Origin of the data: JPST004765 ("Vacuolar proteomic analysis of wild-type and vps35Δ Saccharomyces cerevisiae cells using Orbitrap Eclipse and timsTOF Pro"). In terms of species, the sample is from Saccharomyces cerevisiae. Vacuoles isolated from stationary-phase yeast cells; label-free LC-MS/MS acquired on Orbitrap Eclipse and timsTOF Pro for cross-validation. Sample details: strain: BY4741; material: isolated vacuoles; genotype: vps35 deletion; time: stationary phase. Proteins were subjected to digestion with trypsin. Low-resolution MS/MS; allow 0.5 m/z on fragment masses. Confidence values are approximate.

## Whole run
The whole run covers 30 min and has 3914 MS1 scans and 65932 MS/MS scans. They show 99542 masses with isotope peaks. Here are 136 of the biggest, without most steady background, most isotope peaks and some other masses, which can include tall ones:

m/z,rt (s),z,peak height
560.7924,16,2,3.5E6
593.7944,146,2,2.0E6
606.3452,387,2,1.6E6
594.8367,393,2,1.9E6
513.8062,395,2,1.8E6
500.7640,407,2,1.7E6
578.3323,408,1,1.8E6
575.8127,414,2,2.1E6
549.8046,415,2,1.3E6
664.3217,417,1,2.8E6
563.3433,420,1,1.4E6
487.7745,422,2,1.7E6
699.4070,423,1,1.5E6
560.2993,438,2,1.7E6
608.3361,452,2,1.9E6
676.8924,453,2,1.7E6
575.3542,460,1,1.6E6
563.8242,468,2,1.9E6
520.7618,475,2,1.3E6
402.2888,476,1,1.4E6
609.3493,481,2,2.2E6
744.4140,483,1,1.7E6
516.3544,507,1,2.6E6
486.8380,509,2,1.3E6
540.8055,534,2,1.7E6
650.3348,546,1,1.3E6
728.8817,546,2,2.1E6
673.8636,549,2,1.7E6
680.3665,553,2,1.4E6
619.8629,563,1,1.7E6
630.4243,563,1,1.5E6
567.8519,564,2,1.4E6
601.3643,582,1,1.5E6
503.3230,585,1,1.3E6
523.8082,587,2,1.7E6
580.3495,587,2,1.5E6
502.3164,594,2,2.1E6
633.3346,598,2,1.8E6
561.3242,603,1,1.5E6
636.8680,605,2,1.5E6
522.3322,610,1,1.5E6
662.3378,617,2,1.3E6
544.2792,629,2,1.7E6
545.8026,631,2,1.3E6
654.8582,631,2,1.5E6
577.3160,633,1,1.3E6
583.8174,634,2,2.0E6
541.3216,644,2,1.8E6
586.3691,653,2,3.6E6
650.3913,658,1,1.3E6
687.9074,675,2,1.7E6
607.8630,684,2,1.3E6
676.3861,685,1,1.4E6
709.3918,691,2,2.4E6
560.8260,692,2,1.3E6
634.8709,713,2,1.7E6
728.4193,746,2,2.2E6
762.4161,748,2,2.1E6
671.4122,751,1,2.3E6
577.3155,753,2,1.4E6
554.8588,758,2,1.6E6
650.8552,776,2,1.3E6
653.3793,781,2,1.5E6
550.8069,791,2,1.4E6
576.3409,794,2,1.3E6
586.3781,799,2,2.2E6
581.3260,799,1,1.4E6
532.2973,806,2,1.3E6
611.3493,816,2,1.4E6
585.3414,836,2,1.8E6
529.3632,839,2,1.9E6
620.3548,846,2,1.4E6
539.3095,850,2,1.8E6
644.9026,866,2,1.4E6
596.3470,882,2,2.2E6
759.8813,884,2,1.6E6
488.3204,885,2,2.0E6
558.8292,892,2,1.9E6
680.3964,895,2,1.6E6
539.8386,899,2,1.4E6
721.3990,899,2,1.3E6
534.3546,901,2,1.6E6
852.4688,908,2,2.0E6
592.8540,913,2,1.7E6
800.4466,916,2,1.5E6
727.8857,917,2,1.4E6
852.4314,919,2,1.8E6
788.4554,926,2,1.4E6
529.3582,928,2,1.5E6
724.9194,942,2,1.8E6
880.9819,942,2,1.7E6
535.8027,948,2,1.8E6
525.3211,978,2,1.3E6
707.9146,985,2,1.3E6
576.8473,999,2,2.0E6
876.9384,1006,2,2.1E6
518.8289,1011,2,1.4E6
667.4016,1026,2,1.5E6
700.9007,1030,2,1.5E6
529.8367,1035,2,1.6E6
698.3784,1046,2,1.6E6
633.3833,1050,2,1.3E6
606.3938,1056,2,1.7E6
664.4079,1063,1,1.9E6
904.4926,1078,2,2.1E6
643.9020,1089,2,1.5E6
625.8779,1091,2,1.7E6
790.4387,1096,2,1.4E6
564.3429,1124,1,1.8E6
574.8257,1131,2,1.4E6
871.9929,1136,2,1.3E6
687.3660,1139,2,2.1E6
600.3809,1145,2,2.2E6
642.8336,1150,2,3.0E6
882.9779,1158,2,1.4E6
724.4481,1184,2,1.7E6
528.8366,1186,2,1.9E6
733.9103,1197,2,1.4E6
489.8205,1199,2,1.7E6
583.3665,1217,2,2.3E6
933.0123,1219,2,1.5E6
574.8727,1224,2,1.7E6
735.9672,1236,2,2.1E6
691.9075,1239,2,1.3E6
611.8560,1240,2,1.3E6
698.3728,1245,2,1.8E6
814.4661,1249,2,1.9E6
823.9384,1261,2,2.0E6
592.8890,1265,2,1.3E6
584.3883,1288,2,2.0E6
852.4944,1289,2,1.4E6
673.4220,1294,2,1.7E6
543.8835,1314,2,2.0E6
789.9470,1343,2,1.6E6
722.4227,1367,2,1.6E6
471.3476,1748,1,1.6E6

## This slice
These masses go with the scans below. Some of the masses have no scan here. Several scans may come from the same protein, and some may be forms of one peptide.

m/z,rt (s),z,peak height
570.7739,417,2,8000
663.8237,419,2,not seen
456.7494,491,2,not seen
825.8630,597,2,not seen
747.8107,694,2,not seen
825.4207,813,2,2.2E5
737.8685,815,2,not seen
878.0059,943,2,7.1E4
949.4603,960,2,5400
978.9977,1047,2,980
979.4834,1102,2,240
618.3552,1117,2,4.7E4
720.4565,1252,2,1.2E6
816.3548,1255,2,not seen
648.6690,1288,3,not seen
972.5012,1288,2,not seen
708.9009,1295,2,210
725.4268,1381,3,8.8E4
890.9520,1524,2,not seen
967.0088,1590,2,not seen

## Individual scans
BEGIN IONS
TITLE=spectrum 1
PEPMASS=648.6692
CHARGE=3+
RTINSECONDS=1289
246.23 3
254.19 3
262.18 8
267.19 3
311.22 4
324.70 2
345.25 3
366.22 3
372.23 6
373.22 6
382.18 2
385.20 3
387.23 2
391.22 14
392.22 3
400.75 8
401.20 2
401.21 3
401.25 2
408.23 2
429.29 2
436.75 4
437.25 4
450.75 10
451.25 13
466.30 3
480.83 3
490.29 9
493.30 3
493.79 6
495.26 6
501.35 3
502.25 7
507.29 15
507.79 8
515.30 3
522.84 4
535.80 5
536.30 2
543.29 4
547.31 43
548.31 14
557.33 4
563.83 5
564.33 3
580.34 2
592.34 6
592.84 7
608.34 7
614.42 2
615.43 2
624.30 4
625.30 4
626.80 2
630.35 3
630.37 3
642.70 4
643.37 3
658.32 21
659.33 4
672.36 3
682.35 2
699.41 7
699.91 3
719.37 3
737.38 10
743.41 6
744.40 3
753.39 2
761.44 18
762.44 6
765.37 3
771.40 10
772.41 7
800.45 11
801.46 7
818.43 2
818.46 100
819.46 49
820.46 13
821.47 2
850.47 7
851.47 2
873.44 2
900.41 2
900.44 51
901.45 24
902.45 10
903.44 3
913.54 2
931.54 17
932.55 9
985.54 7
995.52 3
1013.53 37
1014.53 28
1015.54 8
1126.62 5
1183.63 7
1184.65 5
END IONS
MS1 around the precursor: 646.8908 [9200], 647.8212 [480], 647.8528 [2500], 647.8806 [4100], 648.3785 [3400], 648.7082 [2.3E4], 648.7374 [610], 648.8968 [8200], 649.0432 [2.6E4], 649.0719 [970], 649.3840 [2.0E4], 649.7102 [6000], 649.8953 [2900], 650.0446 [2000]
Suggested sequence: YLEHDLELLGLTGVEDK
Estimated confidence: 99%
Also possible: none
Source protein: Phospholipid-transporting ATPase NEO1 (NEO1, P40527)
Peak annotations:
  262.18 y2 +DK
  391.22 y3 +E
  490.29 y4 +V
  547.31 y5 +G
  761.44 y7 +LT
  818.46 y8 +G
  931.54 y9 +L
  466.30 y9++
  522.84 y10++ +L
  543.29 b4
  658.32 b5 +D
  771.40 b6 +L
  900.44 b7 +E
  450.75 b7++
  1013.53 b8 +L
  507.29 b8++
  1126.62 b9 +L
  563.83 b9++
  1183.63 b10 +G
  592.34 b10++
  699.41 b12++ +LT
  373.22 y3-H2O
  800.45 y8-H2O
  753.39 b6-H2O
  392.22 y3 isotope
  548.31 y5 isotope
  659.33 b5 isotope
  762.44 y7 isotope
  819.46 y8 isotope
  901.45 b7 isotope
  932.55 y9 isotope
  1014.53 b8 isotope
  1184.65 b10 isotope

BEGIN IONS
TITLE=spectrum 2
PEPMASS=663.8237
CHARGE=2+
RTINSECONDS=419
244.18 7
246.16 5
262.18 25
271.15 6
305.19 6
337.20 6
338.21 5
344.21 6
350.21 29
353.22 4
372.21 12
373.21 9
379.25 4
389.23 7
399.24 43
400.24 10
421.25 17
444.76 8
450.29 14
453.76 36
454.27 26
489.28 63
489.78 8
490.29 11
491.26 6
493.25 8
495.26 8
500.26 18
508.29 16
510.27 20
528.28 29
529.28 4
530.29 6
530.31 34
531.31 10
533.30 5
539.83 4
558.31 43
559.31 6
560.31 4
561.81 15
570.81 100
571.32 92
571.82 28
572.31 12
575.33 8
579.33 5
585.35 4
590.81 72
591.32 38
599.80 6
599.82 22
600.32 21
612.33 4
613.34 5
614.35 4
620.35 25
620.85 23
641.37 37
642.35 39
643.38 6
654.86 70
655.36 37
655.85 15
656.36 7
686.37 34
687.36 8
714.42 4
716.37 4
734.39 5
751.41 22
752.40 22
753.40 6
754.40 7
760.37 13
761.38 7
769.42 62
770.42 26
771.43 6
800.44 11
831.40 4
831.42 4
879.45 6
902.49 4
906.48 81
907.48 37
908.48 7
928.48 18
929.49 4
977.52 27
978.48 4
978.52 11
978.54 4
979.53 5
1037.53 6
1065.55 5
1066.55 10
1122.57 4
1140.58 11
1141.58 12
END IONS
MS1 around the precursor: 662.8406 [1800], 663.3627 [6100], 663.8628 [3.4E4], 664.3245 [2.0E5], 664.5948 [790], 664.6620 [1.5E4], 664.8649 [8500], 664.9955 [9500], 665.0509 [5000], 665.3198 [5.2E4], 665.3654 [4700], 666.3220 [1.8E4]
Suggested sequence: SVYAHQIEHDK
Estimated confidence: 99%
Also possible: none
Source protein: Phospholipid-transporting ATPase NEO1 (NEO1, P40527)
Peak annotations:
  262.18 y2 +DK
  399.24 y3 +H
  528.28 y4 +E
  641.37 y5 +I
  769.42 y6 +Q
  906.48 y7 +H
  453.76 y7++
  977.52 y8 +A
  489.28 y8++
  1140.58 y9 +Y
  570.81 y9++
  620.35 y10++ +V
  350.21 b3 +SVY
  421.25 b4 +A
  558.31 b5 +H
  686.37 b6 +Q
  928.48 b8 +IE
  1065.55 b9 +H
  590.81 b10++ +D
  244.18 y2-H2O
  510.27 y4-H2O
  751.41 y6-H2O
  752.40 y6-NH3
  1122.57 y9-H2O
  530.29 a5
  1037.53 a9
  654.86 parent-H2O++
  400.24 y3 isotope
  529.28 y4 isotope
  559.31 b5 isotope
  687.36 b6 isotope
  753.40 y6-NH3 isotope
  770.42 y6 isotope
  907.48 y7 isotope
  929.49 b8 isotope
  978.48 y8 isotope

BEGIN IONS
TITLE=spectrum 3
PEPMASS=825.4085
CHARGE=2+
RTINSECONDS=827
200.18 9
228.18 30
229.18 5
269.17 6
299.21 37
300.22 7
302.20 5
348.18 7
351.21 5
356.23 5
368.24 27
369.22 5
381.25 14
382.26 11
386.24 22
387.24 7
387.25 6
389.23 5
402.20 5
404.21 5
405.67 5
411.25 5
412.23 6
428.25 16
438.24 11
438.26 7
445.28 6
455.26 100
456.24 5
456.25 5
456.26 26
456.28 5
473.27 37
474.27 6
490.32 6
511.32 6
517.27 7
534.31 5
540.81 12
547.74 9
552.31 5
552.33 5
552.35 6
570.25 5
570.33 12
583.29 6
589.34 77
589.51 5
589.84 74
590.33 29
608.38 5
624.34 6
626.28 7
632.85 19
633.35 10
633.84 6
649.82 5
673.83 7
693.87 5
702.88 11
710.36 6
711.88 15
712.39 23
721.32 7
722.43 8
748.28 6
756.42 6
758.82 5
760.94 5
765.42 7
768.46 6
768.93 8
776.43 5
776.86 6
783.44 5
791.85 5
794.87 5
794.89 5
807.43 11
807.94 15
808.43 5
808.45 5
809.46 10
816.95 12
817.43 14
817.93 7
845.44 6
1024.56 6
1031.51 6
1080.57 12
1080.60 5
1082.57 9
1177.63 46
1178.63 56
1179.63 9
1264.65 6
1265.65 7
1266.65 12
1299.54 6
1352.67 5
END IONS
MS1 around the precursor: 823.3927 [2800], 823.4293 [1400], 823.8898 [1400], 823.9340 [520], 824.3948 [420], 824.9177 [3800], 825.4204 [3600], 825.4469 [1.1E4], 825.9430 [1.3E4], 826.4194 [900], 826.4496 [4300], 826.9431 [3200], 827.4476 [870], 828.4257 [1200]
Suggested sequence: NIASSPPSSSNNIFSK
Estimated confidence: 99%
Also possible: none
Source protein: Phospholipid-transporting ATPase NEO1 (NEO1, P40527)
Peak annotations:
  381.25 y3 +FSK
  608.38 y5 +NI
  722.43 y6 +N
  809.46 y7 +S
  1080.57 y10 +PSS
  540.81 y10++
  1177.63 y11 +P
  589.34 y11++
  1264.65 y12 +S
  632.85 y12++
  711.88 y14++ +AS
  768.46 y15++ +I
  228.18 b2 +NI
  299.21 b3 +A
  386.24 b4 +S
  473.27 b5 +S
  570.33 b6 +P
  702.88 y14-H2O++
  368.24 b4-H2O
  455.26 b5-H2O
  552.35 b6-H2O
  1024.56 b11-H2O
  200.18 a2
  445.28 a5
  387.24 b4 isotope
  474.27 b5 isotope

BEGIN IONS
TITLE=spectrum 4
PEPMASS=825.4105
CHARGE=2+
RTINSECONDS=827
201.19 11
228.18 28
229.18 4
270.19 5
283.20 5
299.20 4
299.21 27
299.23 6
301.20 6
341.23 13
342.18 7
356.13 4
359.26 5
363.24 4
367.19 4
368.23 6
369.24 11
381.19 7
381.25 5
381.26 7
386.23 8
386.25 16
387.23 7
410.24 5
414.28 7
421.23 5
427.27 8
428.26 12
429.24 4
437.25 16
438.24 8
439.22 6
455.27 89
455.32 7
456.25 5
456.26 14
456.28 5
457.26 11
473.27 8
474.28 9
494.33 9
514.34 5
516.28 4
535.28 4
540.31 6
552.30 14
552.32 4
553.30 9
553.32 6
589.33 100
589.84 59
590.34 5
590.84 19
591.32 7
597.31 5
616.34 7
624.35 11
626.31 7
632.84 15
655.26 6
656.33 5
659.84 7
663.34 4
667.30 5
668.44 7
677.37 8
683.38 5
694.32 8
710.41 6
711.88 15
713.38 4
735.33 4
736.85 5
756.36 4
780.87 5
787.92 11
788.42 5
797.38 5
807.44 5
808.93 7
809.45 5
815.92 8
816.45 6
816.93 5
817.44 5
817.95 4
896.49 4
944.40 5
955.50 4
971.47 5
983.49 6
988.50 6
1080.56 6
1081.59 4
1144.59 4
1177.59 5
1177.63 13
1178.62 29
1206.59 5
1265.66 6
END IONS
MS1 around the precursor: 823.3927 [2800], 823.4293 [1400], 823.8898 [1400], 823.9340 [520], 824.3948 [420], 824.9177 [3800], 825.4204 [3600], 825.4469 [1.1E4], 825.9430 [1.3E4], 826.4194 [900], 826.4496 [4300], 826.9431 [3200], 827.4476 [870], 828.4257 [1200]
Same precursor as scan 3 and at about the same time. Recurring here: that scan's b5, y3, y7, y10, y11, y11++, y12++ and y14++.
Suggested sequence: NIASSPPSSSNNIFSK
Estimated confidence: 99%
Also possible: none
Source protein: Phospholipid-transporting ATPase NEO1 (NEO1, P40527)
Peak annotations:
  381.26 y3 +FSK
  494.33 y4 +I
  809.45 y7 +SNN
  896.49 y8 +S
  983.49 y9 +S
  1080.56 y10 +P
  1177.63 y11 +P
  589.33 y11++
  632.84 y12++ +S
  711.88 y14++ +AS
  228.18 b2 +NI
  299.21 b3 +A
  386.25 b4 +S
  473.27 b5 +S
  667.30 b7 +PP
  363.24 y3-H2O
  591.32 y5-NH3
  368.23 b4-H2O
  369.24 b4-NH3
  455.27 b5-H2O
  552.30 b6-H2O
  1081.59 y10 isotope

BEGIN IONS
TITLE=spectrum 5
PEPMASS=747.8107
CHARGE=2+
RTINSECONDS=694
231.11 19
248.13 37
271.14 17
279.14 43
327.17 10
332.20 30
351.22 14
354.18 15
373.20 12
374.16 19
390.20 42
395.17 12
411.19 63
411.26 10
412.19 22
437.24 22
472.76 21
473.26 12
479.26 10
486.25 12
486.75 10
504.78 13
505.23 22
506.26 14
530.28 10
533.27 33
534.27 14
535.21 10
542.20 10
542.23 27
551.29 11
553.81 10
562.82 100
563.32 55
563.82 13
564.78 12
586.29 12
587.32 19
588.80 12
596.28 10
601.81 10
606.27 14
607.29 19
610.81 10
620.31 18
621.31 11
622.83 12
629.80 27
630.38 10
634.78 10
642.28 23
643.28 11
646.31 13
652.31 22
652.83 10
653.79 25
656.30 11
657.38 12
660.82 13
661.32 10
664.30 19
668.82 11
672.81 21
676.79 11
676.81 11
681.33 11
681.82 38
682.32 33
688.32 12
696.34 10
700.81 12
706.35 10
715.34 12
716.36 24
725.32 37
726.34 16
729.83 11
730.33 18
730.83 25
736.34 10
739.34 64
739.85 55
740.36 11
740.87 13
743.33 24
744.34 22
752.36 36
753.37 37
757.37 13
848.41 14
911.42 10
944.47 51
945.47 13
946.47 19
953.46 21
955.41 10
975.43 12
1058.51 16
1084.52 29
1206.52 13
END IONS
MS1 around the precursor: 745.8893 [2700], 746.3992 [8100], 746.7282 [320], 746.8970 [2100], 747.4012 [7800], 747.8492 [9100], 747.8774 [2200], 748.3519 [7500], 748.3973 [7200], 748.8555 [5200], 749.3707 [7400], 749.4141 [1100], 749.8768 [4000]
Suggested sequence: SSNTDTHPLMYDN
Estimated confidence: 99%
Also possible: none
Source protein: Phospholipid-transporting ATPase NEO1 (NEO1, P40527)
Peak annotations:
  248.13 y2 +DN
  411.19 y3 +Y
  542.23 y4 +M
  752.36 y6 +PL
  1206.52 y10
  660.82 y11++ +N
  390.20 b4
  505.23 b5 +D
  606.27 b6 +T
  743.33 b7 +H
  953.46 b9 +PL
  1084.52 b10 +M
  681.82 b12++ +YD
  231.11 y2-NH3
  271.14 b3-H2O
  373.20 b4-NH3
  725.32 b7-H2O

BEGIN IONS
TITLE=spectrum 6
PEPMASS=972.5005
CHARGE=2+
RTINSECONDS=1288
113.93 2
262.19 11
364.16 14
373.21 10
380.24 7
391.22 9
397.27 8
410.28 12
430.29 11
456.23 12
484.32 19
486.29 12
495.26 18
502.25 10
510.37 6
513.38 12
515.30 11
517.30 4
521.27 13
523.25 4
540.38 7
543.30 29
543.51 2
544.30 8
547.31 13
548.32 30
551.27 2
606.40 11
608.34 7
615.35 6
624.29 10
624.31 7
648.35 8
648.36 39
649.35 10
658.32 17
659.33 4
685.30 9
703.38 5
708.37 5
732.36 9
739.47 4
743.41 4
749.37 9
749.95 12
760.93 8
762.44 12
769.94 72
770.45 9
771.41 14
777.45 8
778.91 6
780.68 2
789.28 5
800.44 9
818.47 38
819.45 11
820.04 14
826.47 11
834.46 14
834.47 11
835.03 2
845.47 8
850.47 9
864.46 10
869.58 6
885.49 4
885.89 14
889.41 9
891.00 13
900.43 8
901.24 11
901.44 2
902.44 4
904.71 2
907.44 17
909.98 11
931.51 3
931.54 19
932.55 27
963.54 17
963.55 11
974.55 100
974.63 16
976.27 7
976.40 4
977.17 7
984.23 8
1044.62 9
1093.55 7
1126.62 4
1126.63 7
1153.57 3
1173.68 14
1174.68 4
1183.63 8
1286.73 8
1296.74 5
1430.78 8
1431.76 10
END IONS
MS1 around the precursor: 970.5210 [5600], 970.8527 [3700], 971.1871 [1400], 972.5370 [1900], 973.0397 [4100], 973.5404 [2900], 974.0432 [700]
Same neutral mass as scan 1, at another charge and at about the same time. Recurring here: scan 1's b7, b9, b10, y2, y3, y5, y8 and y9.
Suggested sequence: YLEHDLELLGLTGVEDK
Estimated confidence: 99%
Also possible: none
Source protein: Phospholipid-transporting ATPase NEO1 (NEO1, P40527)
Peak annotations:
  262.19 y2 +DK
  391.22 y3 +E
  547.31 y5 +GV
  648.36 y6 +T
  818.47 y8 +GL
  931.54 y9 +L
  1044.62 y10 +L
  1173.68 y11 +E
  1286.73 y12 +L
  769.94 y14++ +HD
  834.46 y15++ +E
  891.00 y16++ +L
  543.30 b4
  658.32 b5 +D
  771.41 b6 +L
  900.43 b7 +E
  1126.63 b9 +LL
  1183.63 b10 +G
  1296.74 b11 +L
  777.45 b14++ +TGV
  373.21 y3-H2O
  800.44 y8-H2O
  515.30 a4
  963.54 parent-H2O++
  649.35 y6 isotope
  659.33 b5 isotope
  819.45 y8 isotope
  1174.68 y11 isotope

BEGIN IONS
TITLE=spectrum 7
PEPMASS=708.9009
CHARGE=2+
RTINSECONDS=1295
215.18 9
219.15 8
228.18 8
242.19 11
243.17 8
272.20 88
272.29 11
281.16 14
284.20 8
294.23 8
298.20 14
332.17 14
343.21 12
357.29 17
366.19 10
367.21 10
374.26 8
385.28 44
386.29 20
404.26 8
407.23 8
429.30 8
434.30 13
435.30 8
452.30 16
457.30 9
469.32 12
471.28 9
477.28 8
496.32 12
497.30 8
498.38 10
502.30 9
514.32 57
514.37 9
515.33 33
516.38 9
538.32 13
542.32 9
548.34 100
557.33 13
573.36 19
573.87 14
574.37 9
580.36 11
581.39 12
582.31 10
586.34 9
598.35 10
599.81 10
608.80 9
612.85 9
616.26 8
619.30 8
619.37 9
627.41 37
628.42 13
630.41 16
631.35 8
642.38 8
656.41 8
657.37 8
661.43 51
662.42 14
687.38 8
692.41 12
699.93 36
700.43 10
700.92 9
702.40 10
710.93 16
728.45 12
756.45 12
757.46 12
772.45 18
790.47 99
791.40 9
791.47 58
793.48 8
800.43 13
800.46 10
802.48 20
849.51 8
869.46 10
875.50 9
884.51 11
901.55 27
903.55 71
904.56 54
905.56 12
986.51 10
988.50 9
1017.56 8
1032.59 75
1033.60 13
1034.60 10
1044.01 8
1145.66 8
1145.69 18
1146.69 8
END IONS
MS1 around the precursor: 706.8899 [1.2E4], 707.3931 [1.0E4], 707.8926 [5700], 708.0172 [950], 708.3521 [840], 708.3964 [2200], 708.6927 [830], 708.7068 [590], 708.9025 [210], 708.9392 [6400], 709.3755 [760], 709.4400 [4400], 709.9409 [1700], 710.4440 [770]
Suggested sequence: TGLLELEINSISK
Estimated confidence: 99%
Also possible: none
Source protein: Phospholipid-transporting ATPase NEO1 (NEO1, P40527)
Peak annotations:
  434.30 y4
  548.34 y5 +N
  661.43 y6 +I
  790.47 y7 +E
  903.55 y8 +L
  452.30 y8++
  1032.59 y9 +E
  1145.69 y10 +L
  573.36 y10++
  272.20 b3 +TGL
  385.28 b4 +L
  514.32 b5 +E
  627.41 b6 +L
  756.45 b7 +E
  869.46 b8 +I
  772.45 y7-H2O
  496.32 b5-H2O
  357.29 a4
  699.93 parent-H2O++
  628.42 b6 isotope
  662.42 y6 isotope
  791.40 y7 isotope
  1033.60 y9 isotope
  1146.69 y10 isotope

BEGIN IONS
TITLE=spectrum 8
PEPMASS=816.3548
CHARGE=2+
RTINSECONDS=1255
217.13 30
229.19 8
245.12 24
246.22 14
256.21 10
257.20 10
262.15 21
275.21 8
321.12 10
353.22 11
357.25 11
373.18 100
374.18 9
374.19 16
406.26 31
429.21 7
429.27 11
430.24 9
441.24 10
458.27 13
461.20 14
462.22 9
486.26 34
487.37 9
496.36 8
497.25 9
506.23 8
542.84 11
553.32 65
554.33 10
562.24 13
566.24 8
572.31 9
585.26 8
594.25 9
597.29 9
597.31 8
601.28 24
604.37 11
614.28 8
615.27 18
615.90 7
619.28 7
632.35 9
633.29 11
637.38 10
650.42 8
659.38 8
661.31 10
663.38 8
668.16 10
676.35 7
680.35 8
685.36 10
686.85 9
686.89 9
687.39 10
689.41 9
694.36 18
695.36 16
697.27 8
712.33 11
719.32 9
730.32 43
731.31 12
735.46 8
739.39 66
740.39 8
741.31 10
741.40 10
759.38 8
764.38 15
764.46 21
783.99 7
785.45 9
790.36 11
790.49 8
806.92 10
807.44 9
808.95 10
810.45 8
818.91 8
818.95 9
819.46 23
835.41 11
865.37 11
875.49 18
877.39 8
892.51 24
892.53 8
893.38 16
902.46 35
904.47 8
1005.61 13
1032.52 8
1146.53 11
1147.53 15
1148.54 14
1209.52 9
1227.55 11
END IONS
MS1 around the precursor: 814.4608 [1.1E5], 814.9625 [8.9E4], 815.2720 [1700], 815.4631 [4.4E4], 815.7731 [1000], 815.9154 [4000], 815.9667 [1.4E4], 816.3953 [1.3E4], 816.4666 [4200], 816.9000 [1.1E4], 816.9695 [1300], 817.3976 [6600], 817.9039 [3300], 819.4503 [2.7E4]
Suggested sequence: DEQLDEYWFMQK
Estimated confidence: 99%
Also possible: none
Source protein: Phospholipid-transporting ATPase NEO1 (NEO1, P40527)
Peak annotations:
  275.21 y2 +QK
  406.26 y3 +M
  553.32 y4 +F
  739.39 y5 +W
  902.46 y6 +Y
  1146.53 y8 +DE
  694.36 y10++ +QL
  245.12 b2 +DE
  373.18 b3 +Q
  486.26 b4 +L
  601.28 b5 +D
  730.32 b6 +E
  257.20 y2-H2O
  712.33 b6-H2O
  1209.52 b9-NH3
  217.13 a2
  458.27 a4
  807.44 parent-H2O++
  374.18 b3 isotope
  487.37 b4 isotope
  554.33 y4 isotope
  731.31 b6 isotope
  740.39 y5 isotope

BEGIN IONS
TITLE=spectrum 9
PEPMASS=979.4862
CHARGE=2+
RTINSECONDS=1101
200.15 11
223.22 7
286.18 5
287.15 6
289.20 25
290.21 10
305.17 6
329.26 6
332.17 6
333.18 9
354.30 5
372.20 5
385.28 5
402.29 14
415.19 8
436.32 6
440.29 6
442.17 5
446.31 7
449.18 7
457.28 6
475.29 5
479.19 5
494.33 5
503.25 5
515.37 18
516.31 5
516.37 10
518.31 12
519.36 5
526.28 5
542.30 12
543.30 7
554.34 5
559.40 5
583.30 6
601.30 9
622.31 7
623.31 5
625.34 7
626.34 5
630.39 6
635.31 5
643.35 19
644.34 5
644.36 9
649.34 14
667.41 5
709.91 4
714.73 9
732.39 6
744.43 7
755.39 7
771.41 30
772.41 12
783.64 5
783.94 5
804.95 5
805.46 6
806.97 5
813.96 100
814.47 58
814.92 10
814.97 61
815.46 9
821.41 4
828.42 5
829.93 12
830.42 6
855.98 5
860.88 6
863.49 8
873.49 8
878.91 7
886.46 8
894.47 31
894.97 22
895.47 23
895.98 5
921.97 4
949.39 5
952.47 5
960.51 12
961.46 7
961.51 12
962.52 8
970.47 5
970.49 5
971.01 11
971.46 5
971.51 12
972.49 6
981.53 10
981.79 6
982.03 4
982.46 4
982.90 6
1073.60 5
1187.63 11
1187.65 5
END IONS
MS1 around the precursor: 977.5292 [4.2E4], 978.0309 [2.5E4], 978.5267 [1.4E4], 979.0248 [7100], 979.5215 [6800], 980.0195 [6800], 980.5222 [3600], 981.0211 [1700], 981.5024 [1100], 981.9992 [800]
Suggested sequence: VAC[Carbamidomethyl]PLTQ[Deamidated]NLSENDLINR
Estimated confidence: 30%
Also possible: none
Source protein: Phospholipid-transporting ATPase NEO1 (NEO1, P40527), if the peptide is right
Peak annotations:
  289.20 y2 +NR
  402.29 y3 +I
  515.37 y4 +L
  630.39 y5 +D
  744.43 y6 +N
  873.49 y7 +E
  960.51 y8 +S
  1073.60 y9 +L
  1187.63 y10 +N
  814.47 y14++
  894.47 y15++ +C[Carbamidomethyl]
  771.41 b7
  385.28 y3-NH3
  981.53 b9-NH3
  516.31 y4 isotope
  772.41 b7 isotope
  961.46 y8 isotope

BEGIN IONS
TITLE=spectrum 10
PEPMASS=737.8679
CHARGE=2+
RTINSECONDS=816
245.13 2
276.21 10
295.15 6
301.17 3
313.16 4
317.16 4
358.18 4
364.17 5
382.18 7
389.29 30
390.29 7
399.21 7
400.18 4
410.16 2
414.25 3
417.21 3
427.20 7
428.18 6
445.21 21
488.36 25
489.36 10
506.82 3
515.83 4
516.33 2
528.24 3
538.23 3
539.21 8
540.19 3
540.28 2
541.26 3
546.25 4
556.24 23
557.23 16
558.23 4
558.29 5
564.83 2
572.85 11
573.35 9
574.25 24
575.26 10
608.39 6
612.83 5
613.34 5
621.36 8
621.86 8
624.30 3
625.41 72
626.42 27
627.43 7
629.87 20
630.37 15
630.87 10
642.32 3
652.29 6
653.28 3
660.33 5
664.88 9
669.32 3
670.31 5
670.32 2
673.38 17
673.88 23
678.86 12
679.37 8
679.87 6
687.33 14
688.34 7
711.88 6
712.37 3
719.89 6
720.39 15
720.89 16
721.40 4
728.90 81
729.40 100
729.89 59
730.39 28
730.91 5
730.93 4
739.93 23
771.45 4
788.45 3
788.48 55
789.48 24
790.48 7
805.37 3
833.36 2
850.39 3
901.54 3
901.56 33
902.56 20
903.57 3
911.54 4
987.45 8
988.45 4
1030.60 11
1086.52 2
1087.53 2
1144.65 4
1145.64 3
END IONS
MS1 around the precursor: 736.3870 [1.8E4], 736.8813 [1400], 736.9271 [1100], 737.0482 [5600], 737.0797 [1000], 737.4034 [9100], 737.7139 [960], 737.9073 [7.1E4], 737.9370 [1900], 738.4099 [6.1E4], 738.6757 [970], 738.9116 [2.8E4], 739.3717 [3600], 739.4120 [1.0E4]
Suggested sequence: ESNNELYHVITR
Estimated confidence: 99%
Also possible: none
Source protein: Phospholipid-transporting ATPase NEO1 (NEO1, P40527)
Peak annotations:
  276.21 y2 +TR
  389.29 y3 +I
  488.36 y4 +V
  625.41 y5 +H
  788.48 y6 +Y
  901.56 y7 +L
  1030.60 y8 +E
  1144.65 y9 +N
  572.85 y9++
  629.87 y10++ +N
  673.38 y11++ +S
  445.21 b4
  574.25 b5 +E
  687.33 b6 +L
  850.39 b7 +Y
  987.45 b8 +H
  1086.52 b9 +V
  608.39 y5-NH3
  771.45 y6-NH3
  313.16 b3-H2O
  427.20 b4-H2O
  556.24 b5-H2O
  669.32 b6-H2O
  670.31 b6-NH3
  833.36 b7-NH3
  417.21 a4
  546.25 a5
  728.90 parent-H2O++
  390.29 y3 isotope
  489.36 y4 isotope
  575.26 b5 isotope
  626.42 y5 isotope
  688.34 b6 isotope
  789.48 y6 isotope
  902.56 y7 isotope
  988.45 b8 isotope
  1145.64 y9 isotope

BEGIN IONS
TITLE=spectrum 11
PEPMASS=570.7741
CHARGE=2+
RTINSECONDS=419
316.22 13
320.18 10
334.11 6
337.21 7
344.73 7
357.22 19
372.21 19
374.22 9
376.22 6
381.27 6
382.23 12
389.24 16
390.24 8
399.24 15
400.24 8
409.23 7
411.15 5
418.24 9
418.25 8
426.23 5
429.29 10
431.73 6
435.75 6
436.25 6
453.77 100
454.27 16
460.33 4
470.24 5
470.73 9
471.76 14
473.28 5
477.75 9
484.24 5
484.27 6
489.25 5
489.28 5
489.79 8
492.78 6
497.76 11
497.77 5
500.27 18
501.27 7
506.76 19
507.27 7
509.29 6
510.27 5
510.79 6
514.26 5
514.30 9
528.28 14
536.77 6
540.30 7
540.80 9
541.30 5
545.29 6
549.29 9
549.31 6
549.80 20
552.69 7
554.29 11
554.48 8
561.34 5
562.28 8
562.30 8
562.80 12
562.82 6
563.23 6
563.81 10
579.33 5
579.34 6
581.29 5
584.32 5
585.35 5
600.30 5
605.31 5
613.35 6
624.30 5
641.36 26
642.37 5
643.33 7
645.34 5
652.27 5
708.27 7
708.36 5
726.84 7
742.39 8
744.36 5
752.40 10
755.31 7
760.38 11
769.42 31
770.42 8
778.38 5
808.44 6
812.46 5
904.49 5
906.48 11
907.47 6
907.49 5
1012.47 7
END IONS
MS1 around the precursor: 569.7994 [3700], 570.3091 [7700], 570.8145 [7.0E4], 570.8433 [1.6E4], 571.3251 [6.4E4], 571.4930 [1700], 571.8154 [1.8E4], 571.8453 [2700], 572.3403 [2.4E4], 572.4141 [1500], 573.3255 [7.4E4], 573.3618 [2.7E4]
Against scan 2, this peptide measures about 186.10 Da lighter. The peaks in common include scan 2's y3, y4, y5, y6, y7 and y7++. Moved by the same mass: that scan's b5 to 372.21 (b3 here), b6 to 500.27 (b4 here), b8 to 742.39 (b6 here).
Suggested sequence: YAHQIEHDK
Estimated confidence: 99%
Also possible: none
Source protein: Phospholipid-transporting ATPase NEO1 (NEO1, P40527)
Peak annotations:
  399.24 y3 +HDK
  528.28 y4 +E
  641.36 y5 +I
  769.42 y6 +Q
  906.48 y7 +H
  453.77 y7++
  372.21 b3 +YAH
  500.27 b4 +Q
  613.35 b5 +I
  742.39 b6 +E
  381.27 y3-H2O
  382.23 y3-NH3
  624.30 y5-NH3
  752.40 y6-NH3
  501.27 b4 isotope
  642.37 y5 isotope
  770.42 y6 isotope
  907.47 y7 isotope

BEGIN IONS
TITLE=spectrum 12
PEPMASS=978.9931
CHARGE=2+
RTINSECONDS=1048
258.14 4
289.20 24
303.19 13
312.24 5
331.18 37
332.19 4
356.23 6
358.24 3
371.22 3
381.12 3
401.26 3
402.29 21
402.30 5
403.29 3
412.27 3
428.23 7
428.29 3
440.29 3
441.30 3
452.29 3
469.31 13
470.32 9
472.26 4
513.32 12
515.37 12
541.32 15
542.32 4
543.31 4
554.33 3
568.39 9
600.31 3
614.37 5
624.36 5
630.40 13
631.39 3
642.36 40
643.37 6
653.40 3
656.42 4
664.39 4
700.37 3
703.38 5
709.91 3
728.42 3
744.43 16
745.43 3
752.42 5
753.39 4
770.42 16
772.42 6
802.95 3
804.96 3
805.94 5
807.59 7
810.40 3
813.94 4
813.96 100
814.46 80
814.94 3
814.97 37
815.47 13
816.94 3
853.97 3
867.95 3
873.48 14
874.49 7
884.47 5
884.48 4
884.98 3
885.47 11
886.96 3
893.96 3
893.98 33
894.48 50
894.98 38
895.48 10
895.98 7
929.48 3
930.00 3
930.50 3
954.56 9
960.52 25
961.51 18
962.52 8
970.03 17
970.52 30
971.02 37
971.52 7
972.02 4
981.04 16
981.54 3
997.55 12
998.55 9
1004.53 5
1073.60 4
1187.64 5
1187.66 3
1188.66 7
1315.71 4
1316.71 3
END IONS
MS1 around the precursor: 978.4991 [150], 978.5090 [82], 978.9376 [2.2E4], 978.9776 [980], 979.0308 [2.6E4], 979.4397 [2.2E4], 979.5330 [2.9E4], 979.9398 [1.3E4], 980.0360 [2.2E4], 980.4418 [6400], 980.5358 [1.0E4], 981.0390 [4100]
Suggested sequence: VAC[Carbamidomethyl]PLTQNLSENDLINR
Estimated confidence: 99%
Also possible: none
Source protein: Phospholipid-transporting ATPase NEO1 (NEO1, P40527)
Peak annotations:
  289.20 y2 +NR
  402.29 y3 +I
  515.37 y4 +L
  630.40 y5 +D
  744.43 y6 +N
  873.48 y7 +E
  960.52 y8 +S
  1073.60 y9 +L
  1187.64 y10 +N
  1315.71 y11 +Q
  813.96 y14++ +PLT
  893.98 y15++ +C[Carbamidomethyl]
  331.18 b3 +VAC[Carbamidomethyl]
  428.23 b4 +P
  541.32 b5 +L
  642.36 b6 +T
  770.42 b7 +Q
  884.47 b8 +N
  997.55 b9 +L
  624.36 b6-H2O
  752.42 b7-H2O
  303.19 a3
  513.32 a5
  614.37 a6
  970.03 parent-H2O++
  542.32 b5 isotope
  631.39 y5 isotope
  643.37 b6 isotope
  745.43 y6 isotope
  874.49 y7 isotope
  961.51 y8 isotope
  998.55 b9 isotope
  1316.71 y11 isotope

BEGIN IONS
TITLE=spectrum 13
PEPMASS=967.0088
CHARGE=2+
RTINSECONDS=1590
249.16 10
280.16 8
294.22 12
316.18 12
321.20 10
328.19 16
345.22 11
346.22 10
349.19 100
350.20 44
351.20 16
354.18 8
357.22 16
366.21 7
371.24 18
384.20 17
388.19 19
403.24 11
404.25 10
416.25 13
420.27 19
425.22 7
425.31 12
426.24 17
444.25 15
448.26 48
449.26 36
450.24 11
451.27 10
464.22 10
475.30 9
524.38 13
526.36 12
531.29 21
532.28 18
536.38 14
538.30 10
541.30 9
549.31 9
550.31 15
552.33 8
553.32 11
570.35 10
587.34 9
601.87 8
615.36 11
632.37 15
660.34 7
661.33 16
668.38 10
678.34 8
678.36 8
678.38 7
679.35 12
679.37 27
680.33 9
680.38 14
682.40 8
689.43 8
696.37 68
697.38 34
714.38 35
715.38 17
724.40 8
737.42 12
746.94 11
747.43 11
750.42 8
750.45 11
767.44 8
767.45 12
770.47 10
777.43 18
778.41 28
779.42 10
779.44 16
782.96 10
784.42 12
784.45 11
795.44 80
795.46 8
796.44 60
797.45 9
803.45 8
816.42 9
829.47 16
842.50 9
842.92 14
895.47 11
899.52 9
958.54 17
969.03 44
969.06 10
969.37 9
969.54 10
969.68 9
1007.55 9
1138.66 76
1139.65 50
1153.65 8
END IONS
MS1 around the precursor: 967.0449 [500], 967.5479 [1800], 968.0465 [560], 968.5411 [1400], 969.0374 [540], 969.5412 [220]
Suggested sequence: YNAVTFVPTLLYEQFK
Estimated confidence: 90%
Also possible: none
Source protein: Phospholipid-transporting ATPase NEO1 (NEO1, P40527)
Peak annotations:
  294.22 y2 +FK
  714.38 y5 +YEQ
  1138.66 y9
  349.19 b3 +YNA
  448.26 b4 +V
  549.31 b5 +T
  696.37 b6 +F
  795.44 b7 +V
  531.29 b5-H2O
  678.36 b6-H2O
  679.37 b6-NH3
  777.43 b7-H2O
  778.41 b7-NH3
  321.20 a3
  420.27 a4
  668.38 a6
  767.45 a7
  680.33 b6-NH3 isotope
  697.38 b6 isotope
  715.38 y5 isotope
  779.42 b7-NH3 isotope
  1139.65 y9 isotope

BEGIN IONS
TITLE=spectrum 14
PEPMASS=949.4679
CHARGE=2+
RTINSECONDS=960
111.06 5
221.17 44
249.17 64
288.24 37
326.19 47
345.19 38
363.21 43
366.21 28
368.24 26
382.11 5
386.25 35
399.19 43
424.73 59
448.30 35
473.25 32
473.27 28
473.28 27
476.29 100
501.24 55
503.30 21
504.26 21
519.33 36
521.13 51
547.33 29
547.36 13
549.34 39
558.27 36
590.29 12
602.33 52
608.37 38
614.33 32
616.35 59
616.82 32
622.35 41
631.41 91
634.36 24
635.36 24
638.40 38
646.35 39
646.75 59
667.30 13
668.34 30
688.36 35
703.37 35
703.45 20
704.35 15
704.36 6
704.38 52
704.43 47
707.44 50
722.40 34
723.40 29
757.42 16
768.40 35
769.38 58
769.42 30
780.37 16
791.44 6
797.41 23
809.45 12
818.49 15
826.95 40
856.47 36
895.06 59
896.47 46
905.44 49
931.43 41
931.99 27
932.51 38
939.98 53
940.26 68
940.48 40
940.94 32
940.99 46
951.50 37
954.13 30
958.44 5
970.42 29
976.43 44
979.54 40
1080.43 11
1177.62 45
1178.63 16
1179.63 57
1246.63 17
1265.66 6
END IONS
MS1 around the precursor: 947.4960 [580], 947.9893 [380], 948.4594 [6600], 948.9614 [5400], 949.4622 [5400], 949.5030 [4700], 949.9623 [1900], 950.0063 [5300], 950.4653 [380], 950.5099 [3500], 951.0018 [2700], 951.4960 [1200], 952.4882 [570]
Relative to scan 4, this peptide measures about 248.11 Da heavier. Shared peaks include that scan's y7, y8, y10 and y11. Shifted by that mass: that scan's b2 to 476.29 (b4 here), b3 to 547.33 (b5 here), b4 to 634.36 (b6 here).
Suggested sequence: FTNIASSPPSSSNNIFSK
Estimated confidence: 99%
Also possible: none
Source protein: Phospholipid-transporting ATPase NEO1 (NEO1, P40527)
Peak annotations:
  608.37 y5
  722.40 y6 +N
  809.45 y7 +S
  896.47 y8 +S
  1080.43 y10 +PS
  1177.62 y11 +P
  768.40 y15++
  249.17 b2 +FT
  363.21 b3 +N
  476.29 b4 +I
  547.33 b5 +A
  634.36 b6 +S
  818.49 b8 +SP
  590.29 y5-H2O
  791.44 y7-H2O
  1246.63 y12-H2O
  345.19 b3-H2O
  616.35 b6-H2O
  703.37 b7-H2O
  221.17 a2
  704.38 b7-NH3 or y6-H2O
  940.26 parent-H2O++
  1178.63 y11 isotope

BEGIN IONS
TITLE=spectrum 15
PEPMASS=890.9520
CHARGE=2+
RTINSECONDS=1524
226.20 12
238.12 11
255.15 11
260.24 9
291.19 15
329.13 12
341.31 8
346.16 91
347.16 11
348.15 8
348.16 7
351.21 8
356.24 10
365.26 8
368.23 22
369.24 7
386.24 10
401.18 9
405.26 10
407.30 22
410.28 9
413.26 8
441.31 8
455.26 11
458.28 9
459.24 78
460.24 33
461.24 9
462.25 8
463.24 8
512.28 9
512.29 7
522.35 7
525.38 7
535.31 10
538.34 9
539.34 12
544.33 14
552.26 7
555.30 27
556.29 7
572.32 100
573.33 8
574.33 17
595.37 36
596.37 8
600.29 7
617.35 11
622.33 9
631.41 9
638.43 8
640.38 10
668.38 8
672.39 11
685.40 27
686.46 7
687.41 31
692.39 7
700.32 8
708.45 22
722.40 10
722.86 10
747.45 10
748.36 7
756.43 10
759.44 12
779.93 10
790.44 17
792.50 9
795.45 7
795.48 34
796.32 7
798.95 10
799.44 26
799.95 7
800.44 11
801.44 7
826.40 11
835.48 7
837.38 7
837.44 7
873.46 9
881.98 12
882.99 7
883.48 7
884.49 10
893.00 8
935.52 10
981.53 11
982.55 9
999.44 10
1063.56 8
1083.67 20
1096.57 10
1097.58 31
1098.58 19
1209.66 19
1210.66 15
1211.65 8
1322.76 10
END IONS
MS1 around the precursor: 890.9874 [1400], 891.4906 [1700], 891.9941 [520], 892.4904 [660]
Suggested sequence: NAC[Carbamidomethyl]LLIDGESLGMFLK
Estimated confidence: 99%
Also possible: none
Source protein: Phospholipid-transporting ATPase NEO1 (NEO1, P40527)
Peak annotations:
  260.24 y2 +LK
  407.30 y3 +F
  538.34 y4 +M
  595.37 y5 +G
  708.45 y6 +L
  795.48 y7 +S
  981.53 y9 +GE
  1096.57 y10 +D
  1209.66 y11 +I
  1322.76 y12 +L
  346.16 b3 +NAC[Carbamidomethyl]
  459.24 b4 +L
  572.32 b5 +L
  685.40 b6 +I
  800.44 b7 +D
  329.13 b3-NH3
  441.31 b4-H2O
  555.30 b5-NH3
  668.38 b6-NH3
  544.33 a5
  881.98 parent-H2O++
  460.24 b4 isotope
  556.29 b5-NH3 isotope
  573.33 b5 isotope
  596.37 y5 isotope
  686.46 b6 isotope
  796.32 y7 isotope
  801.44 b7 isotope
  982.55 y9 isotope
  1210.66 y11 isotope

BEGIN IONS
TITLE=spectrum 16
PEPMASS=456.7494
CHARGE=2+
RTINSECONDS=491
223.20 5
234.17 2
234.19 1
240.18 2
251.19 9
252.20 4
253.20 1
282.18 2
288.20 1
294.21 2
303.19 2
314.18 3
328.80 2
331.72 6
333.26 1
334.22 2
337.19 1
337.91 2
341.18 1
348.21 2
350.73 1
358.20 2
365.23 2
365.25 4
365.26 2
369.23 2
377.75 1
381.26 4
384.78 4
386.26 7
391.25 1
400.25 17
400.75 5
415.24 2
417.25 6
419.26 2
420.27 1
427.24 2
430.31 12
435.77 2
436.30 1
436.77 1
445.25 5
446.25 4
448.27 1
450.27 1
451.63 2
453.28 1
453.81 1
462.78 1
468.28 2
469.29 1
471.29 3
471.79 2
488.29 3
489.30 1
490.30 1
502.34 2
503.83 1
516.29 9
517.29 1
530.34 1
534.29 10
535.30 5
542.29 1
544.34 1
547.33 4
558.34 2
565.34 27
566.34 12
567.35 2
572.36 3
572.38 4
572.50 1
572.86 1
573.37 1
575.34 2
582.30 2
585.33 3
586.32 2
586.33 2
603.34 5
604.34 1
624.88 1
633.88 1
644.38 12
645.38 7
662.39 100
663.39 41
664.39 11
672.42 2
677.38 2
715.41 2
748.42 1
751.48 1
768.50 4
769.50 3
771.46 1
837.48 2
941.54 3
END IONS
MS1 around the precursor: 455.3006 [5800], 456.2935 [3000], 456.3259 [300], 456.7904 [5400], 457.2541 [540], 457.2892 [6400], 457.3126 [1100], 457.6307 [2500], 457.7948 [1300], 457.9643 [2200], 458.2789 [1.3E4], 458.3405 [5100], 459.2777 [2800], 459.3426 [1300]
Suggested sequence: LHPPSYAK
Estimated confidence: 95%
Also possible: none
Source protein: Phospholipid-transporting ATPase NEO1 (NEO1, P40527)
Peak annotations:
  381.26 y3 +YAK
  565.34 y5 +PS
  662.39 y6 +P
  331.72 y6++
  400.25 y7++ +H
  251.19 b2 +LH
  348.21 b3 +P
  445.25 b4 +P
  547.33 y5-H2O
  644.38 y6-H2O
  223.20 a2
  417.25 a4
  566.34 y5 isotope
  663.39 y6 isotope

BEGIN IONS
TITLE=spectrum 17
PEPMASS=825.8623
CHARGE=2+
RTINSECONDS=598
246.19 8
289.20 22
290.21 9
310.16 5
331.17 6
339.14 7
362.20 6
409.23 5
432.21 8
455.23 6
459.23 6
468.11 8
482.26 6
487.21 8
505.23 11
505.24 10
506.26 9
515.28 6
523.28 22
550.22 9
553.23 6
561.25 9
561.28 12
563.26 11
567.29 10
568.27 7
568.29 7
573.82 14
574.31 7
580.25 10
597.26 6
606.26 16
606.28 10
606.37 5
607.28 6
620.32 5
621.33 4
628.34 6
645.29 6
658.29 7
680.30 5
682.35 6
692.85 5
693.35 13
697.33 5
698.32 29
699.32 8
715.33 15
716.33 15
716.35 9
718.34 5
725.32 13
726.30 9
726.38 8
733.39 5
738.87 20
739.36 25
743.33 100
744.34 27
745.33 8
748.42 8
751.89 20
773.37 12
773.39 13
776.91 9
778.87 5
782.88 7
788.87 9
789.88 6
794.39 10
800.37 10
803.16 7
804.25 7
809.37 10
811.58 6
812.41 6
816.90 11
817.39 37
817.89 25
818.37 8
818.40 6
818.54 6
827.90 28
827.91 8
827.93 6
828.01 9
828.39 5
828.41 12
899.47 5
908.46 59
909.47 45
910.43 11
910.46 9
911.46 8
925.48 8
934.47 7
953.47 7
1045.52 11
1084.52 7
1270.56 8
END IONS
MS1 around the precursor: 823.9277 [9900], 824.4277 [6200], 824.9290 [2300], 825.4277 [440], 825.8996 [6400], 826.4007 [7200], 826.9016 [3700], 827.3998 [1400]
Compared with scan 5, the neutral mass is about 156.10 Da heavier. Shared peaks include scan 5's b5, b6, b7, b9 and b10. Moved by the same mass: scan 5's y3 to 567.29 (y4 here), y4 to 698.32 (y5 here), y6 to 908.46 (y7 here).
Suggested sequence: SSNTDTHPLMYDNR
Estimated confidence: 99%
Also possible: none
Source protein: Phospholipid-transporting ATPase NEO1 (NEO1, P40527)
Peak annotations:
  567.29 y4
  698.32 y5 +M
  908.46 y7 +PL
  1045.52 y8 +H
  523.28 y8++
  573.82 y9++ +T
  505.23 b5
  606.26 b6 +T
  743.33 b7 +H
  953.47 b9 +PL
  1084.52 b10 +M
  550.22 y4-NH3
  680.30 y5-H2O
  794.39 y6-NH3
  487.21 b5-H2O
  725.32 b7-H2O
  362.20 a4
  715.33 a7
  925.48 a9
  289.20 y2 or b3
  738.87 y12++ or b13++
  816.90 parent-H2O++
  699.32 y5 isotope
  744.34 b7 isotope

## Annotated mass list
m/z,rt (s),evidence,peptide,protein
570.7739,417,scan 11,YAHQIEHDK,NEO1
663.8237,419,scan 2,SVYAHQIEHDK,NEO1
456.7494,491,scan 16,LHPPSYAK,NEO1
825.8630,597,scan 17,SSNTDTHPLMYDNR,NEO1
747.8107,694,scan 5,SSNTDTHPLMYDN,NEO1
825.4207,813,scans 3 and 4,NIASSPPSSSNNIFSK,NEO1
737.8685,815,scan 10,ESNNELYHVITR,NEO1
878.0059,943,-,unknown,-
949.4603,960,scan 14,FTNIASSPPSSSNNIFSK,NEO1
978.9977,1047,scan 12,VAC[Carbamidomethyl]PLTQNLSENDLINR,NEO1
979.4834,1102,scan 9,VAC[Carbamidomethyl]PLTQ[Deamidated]NLSENDLINR (only a guess),"NEO1, if the peptide is right"
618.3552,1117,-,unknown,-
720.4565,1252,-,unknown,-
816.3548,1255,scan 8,DEQLDEYWFMQK,NEO1
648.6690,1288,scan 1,YLEHDLELLGLTGVEDK,NEO1
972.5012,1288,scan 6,YLEHDLELLGLTGVEDK,NEO1
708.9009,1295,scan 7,TGLLELEINSISK,NEO1
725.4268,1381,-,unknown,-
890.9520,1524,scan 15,NAC[Carbamidomethyl]LLIDGESLGMFLK,NEO1
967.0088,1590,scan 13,YNAVTFVPTLLYEQFK,NEO1

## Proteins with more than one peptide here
- Scans 1, 2, 3, 4, 5, 6, 7, 8, 10, 11, 12, 13, 14, 15, 16 and 17: 14 peptides of Phospholipid-transporting ATPase NEO1 (NEO1, P40527). These scans cover residues 87-100, 109-126, 180-195, 250-261, 317-333, 404-416, 468-478, 653-664, 735-751, 821-836 and 1137-1144 of its 1151 residues. Scan 9 may belong here too.